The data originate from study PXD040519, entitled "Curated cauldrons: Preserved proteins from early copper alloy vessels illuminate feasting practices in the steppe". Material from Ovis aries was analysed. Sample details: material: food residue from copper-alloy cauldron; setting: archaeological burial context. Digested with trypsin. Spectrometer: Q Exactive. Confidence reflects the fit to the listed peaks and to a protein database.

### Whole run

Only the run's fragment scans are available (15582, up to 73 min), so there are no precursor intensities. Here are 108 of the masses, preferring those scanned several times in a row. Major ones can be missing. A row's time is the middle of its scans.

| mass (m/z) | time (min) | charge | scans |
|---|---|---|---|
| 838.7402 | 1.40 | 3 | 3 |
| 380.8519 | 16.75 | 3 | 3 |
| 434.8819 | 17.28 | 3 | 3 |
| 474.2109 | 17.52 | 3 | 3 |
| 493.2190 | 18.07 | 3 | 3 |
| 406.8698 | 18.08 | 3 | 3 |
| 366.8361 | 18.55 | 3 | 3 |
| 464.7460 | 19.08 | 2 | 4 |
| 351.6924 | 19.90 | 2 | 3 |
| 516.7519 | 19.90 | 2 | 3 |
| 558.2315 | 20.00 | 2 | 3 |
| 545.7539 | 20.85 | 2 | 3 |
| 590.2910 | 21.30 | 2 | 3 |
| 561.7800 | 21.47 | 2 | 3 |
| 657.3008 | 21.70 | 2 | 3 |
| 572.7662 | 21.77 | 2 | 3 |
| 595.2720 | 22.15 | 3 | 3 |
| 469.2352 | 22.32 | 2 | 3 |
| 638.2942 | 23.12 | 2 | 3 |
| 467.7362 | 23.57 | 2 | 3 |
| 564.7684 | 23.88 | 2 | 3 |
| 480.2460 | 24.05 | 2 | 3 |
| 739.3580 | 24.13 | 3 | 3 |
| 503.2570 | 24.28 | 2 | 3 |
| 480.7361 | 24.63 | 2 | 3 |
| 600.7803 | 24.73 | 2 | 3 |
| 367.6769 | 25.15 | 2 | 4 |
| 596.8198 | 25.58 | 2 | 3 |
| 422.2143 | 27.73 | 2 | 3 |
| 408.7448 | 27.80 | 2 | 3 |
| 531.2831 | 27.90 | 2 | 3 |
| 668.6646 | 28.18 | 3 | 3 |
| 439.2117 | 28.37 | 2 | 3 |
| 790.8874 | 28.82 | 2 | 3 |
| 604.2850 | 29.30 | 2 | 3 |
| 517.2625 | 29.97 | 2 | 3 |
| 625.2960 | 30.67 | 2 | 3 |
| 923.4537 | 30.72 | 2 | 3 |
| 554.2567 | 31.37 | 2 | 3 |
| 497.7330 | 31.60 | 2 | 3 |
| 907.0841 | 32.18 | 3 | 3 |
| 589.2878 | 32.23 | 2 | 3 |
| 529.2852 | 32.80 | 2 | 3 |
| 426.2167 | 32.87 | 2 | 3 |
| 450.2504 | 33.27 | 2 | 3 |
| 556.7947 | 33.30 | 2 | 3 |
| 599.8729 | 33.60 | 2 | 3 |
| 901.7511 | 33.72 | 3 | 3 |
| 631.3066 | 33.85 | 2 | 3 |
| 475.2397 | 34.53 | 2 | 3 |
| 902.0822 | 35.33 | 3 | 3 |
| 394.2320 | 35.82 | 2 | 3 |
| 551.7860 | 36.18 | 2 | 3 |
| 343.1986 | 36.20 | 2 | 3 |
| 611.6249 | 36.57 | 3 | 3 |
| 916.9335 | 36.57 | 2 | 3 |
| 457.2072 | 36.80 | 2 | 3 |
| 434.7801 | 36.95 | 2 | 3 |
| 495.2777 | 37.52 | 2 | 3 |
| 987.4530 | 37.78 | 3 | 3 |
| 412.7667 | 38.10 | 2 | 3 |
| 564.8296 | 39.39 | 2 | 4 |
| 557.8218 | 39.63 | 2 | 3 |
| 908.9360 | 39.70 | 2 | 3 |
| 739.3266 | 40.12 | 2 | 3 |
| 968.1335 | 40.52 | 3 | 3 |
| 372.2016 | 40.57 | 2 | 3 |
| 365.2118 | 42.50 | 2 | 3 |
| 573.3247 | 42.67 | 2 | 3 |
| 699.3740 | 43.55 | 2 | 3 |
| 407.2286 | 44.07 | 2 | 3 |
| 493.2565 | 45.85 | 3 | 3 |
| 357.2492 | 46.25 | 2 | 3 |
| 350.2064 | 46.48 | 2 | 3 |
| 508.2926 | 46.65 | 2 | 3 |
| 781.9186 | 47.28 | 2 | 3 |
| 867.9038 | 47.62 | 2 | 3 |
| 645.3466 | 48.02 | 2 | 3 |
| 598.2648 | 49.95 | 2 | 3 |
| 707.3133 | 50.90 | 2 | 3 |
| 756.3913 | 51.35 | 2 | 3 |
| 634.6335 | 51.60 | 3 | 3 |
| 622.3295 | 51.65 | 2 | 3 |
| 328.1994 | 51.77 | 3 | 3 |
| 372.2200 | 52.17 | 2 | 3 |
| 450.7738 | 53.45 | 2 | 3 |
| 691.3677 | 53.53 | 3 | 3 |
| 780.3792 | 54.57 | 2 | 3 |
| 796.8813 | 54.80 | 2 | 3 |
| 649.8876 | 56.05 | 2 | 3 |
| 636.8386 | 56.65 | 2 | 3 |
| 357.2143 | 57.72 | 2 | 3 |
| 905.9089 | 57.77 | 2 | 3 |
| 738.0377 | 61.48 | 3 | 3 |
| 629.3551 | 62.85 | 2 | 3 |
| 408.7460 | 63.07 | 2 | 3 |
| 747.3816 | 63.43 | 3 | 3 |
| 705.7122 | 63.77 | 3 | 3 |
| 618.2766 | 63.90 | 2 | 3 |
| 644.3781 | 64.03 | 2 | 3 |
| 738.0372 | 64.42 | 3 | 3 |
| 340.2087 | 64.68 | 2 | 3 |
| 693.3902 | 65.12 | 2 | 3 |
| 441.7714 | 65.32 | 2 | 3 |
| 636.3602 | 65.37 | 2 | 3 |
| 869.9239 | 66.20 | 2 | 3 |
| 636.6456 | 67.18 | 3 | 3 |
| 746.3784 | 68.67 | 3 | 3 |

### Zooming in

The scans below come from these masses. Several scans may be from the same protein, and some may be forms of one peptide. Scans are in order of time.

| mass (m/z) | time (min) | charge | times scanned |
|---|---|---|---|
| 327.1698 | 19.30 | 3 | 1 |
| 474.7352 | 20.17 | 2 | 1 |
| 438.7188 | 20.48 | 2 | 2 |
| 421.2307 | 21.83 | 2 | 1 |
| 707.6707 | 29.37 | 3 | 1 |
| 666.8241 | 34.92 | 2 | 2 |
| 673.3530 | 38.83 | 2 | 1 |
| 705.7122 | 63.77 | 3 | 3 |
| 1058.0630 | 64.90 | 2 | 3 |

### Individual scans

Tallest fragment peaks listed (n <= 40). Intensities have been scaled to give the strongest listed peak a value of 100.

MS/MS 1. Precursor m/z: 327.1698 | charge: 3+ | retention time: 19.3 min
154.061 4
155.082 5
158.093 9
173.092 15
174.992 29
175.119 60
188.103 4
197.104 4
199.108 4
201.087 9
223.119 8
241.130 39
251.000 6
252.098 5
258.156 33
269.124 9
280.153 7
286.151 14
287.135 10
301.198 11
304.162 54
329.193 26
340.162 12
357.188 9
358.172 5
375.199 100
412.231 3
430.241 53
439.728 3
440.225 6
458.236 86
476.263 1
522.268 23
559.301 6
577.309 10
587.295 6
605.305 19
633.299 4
Best candidate: TRAEFAER
Conf.: 0.99
Source protein: Tropomyosin alpha-4 chain (JEQ12_009056, A0A6P3E0T4)
Assigned peaks:
ion	m/z
y1	175.12
y2	304.16
y3	375.20
y3++	188.10
y4	522.27
y7++	439.73
b2	258.16
b3	329.19
b4	458.24
b5	605.31
y1-NH3	158.09
y2-H2O	286.15
y2-NH3	287.14
y3-H2O	357.19
y3-NH3	358.17
y5-H2O	633.30
b2-NH3	241.13
b4-H2O	440.23
b5-H2O	587.30
a3	301.20
a4	430.24
a5	577.31
int(AE-CO)	173.09
int(AE)	201.09

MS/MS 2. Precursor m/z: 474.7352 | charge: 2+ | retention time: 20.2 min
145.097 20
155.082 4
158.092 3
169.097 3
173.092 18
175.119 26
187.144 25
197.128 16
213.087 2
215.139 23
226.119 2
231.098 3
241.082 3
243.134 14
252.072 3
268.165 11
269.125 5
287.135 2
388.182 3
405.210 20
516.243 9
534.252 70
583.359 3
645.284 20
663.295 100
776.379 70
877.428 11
Best candidate: ATLEQ[+0.9840]TER
Conf.: 0.99
Source protein: Uncharacterized protein (MYH1, A0AC11C1S8)
Assigned peaks:
ion	m/z
y1	175.12
y3	405.21
y4	534.25
y5	663.30
y6	776.38
y7	877.43
b2	173.09
y1-NH3	158.09
y2-NH3	287.14
y3-NH3	388.18
y4-H2O	516.24
y5-H2O	645.28
b2-H2O	155.08
b3-H2O	268.17
a2	145.10
int(TL-CO)	187.14
int(TL-H2O)	197.13
int(Q[+0.9840]T-H2O)	213.09
int(TL)	215.14
int(Q[+0.9840]T)	231.10
int(LE)	243.13

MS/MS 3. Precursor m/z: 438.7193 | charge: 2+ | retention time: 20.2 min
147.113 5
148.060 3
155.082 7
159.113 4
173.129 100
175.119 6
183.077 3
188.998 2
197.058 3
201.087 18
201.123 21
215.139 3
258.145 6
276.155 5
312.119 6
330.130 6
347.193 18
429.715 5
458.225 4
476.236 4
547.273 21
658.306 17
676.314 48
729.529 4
Best candidate: SLEAQ[+0.9840]AEK
Conf.: 0.99
Source protein: Tropomyosin alpha-1 chain (JEQ12_018195, A0A6P3TI22)
Assigned peaks:
ion	m/z
y1	147.11
y2	276.16
y3	347.19
y4	476.24
y5	547.27
y6	676.31
b2	201.12
y2-H2O	258.15
y4-H2O	458.23
y6-H2O	658.31
a2	173.13
precursor-H2O++	429.72
int(EA-H2O)	183.08
int(EA)	201.09
int(EAQ[+0.9840]-H2O)	312.12
int(EAQ[+0.9840])	330.13

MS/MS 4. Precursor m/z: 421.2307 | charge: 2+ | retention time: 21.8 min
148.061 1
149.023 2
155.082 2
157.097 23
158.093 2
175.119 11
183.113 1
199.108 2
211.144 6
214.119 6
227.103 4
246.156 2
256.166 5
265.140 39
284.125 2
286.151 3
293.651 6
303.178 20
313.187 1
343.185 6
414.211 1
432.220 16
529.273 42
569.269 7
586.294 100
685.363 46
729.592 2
Best candidate: GVVGPEQR
Conf.: 0.75
Assigned peaks:
ion	m/z
y1	175.12
y2	303.18
y3	432.22
y4	529.27
y4++	265.14
y5	586.29
y5++	293.65
y6	685.36
y6++	343.19
b2	157.10
b3	256.17
b4	313.19
y1-NH3	158.09
y2-NH3	286.15
y3-H2O	414.21
y5-NH3	569.27
int(GP)	155.08
int(PE-CO)	199.11
int(PE)	227.10
int(GPE)	284.13

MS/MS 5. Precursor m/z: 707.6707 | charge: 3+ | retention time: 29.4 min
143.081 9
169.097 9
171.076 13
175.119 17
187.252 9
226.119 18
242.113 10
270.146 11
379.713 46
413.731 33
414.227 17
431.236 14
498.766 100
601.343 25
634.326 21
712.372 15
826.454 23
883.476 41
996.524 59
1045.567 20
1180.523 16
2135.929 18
Best candidate: GAP[+15.9949]GADGP[+15.9949]AGAP[+15.9949]GTP[+15.9949]GPQGIAGQR
Conf.: 0.35
Source protein: Collagen alpha-1(I) chain (JEQ12_002924, A0A835ZZ30), if the peptide is right
Assigned peaks:
ion	m/z
y1	175.12
y4	431.24
y6	601.34
y8	826.45
y8++	413.73
y9	883.48
y10	996.52
y10++	498.77
y13++	634.33
b3	242.11
y7-NH3	712.37
int(P[+15.9949]G-CO)	143.08
int(P[+15.9949]G)	171.08
int(PQ)	226.12

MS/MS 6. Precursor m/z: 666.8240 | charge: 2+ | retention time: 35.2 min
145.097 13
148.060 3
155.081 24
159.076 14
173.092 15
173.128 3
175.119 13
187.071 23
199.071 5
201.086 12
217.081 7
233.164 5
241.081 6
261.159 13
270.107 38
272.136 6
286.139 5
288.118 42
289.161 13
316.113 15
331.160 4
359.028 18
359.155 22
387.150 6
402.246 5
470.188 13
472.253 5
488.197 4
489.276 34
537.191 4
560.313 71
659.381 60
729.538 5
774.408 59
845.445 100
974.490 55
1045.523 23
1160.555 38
Best candidate: ATDAEADVASLNR
Conf.: 0.99
Source protein: Tropomyosin alpha-4 chain (JEQ12_009056, A0A6P3E0T4)
Assigned peaks:
ion	m/z
y1	175.12
y2	289.16
y3	402.25
y4	489.28
y5	560.31
y6	659.38
y7	774.41
y8	845.45
y9	974.49
y10	1045.52
y11	1160.56
b2	173.09
b3	288.12
b4	359.16
b5	488.20
y2-NH3	272.14
y4-NH3	472.25
b2-H2O	155.08
b3-H2O	270.11
b5-H2O	470.19
a2	145.10
a4	331.16
int(AS)	159.08
int(DA)	187.07
int(TD-H2O)	199.07
int(AE)	201.09
int(TD)	217.08
int(ADV)	286.14
int(DAE)	316.11
int(DAEA)	387.15

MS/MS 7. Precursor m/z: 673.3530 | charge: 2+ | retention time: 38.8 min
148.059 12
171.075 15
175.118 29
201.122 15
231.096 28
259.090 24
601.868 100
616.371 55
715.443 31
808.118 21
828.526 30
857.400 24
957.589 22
Best candidate: EEEELVALKER with an M+1 precursor
Conf.: 0.99
Source protein: Troponin T3, fast skeletal type (TNNT3, A0AC11B8U0)
Assigned peaks:
ion	m/z
y1	175.12
y5	616.37
y6	715.44
y7	828.53
b2	259.09
a2	231.10

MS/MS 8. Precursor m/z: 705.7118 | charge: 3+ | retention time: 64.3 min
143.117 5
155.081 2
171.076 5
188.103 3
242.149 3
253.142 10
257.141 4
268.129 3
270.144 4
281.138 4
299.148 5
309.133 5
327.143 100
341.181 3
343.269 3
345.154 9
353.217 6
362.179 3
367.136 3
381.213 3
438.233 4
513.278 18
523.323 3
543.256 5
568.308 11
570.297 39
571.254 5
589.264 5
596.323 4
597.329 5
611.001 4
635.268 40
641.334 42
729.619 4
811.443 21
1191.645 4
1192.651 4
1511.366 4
Best candidate: GLPGVAGSVGEP[+15.9949]GPLGIAGPP[+15.9949]GAR
Conf.: 0.20
Competing matches: GLP[+15.9949]GVAGSVGEPGPLGIAGPP[+15.9949]GAR (prob. 0.15)
The doubt is over which residue is modified.
Source protein: Collagen type I alpha 2 chain (COL1A2, A0AC11C1N4), if the peptide is right
Assigned peaks for the leading candidate:
ion	m/z
y5	513.28
y5++	257.14
y6	570.30
y7	641.33
y9	811.44
y13	1191.65
y13++	596.32
a2	143.12
int(GIA)	242.15
int(P[+15.9949]GP)	268.13
int(P[+15.9949]GPL)	381.21
int(P[+15.9949]GPLG)	438.23
y13 isotope	1192.65

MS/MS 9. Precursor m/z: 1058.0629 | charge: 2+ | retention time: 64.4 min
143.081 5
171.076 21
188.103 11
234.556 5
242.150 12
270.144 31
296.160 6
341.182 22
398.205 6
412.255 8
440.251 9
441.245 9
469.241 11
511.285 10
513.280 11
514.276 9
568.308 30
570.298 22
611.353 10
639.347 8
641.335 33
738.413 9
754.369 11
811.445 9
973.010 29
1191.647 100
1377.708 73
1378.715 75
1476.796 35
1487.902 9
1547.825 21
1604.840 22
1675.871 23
Best candidate: GLP[+15.9949]GVAGSVGEPGPLGIAGPP[+15.9949]GAR
Conf.: 0.25
Competing matches: GLPGVAGSVGEP[+15.9949]GPLGIAGPP[+15.9949]GAR (prob. 0.10)
The doubt is over which residue is modified.
Source protein: Collagen type I alpha 2 chain (COL1A2, A0AC11C1N4), if the peptide is right
Assigned peaks for the leading candidate:
ion	m/z
y5	513.28
y6	570.30
y7	641.34
y17	1547.83
y18	1604.84
y19	1675.87
y22++	973.01
b4	341.18
b5	440.25
b6	511.29
b7	568.31
a5	412.26
int(GIA)	242.15
int(P[+15.9949]GV)	270.14
int(P[+15.9949]GVAG)	398.21

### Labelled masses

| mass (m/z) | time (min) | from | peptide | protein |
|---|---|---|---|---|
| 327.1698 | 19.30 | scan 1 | TRAEFAER | Tropomyosin alpha-4 chain (A0A6P3E0T4) |
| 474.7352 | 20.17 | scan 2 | ATLEQ[+0.9840]TER | MYH1 |
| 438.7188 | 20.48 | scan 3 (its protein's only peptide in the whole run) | SLEAQ[+0.9840]AEK | Tropomyosin alpha-1 chain (A0A6P3TI22) (rests on one peptide) |
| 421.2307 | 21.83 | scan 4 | GVVGPEQR (uncertain) | - |
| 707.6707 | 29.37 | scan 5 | GAP[+15.9949]GADGP[+15.9949]AGAP[+15.9949]GTP[+15.9949]GPQGIAGQR (only a guess) | Collagen alpha-1(I) chain (A0A835ZZ30), if the peptide is right |
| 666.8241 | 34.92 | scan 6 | ATDAEADVASLNR | Tropomyosin alpha-4 chain (A0A6P3E0T4) |
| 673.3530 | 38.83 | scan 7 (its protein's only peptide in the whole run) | EEEELVALKER with an M+1 precursor | TNNT3 (rests on one peptide) |
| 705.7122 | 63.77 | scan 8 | GLPGVAGSVGEP[+15.9949]GPLGIAGPP[+15.9949]GAR (only a guess) | COL1A2, if the peptide is right |
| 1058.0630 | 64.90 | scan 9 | GLP[+15.9949]GVAGSVGEPGPLGIAGPP[+15.9949]GAR (only a guess) | COL1A2, if the peptide is right |

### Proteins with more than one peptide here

- Scans 1 and 6: 2 peptides of Tropomyosin alpha-4 chain (JEQ12_009056, A0A6P3E0T4). These scans cover residues 78-90 and 237-244 of its 284 residues.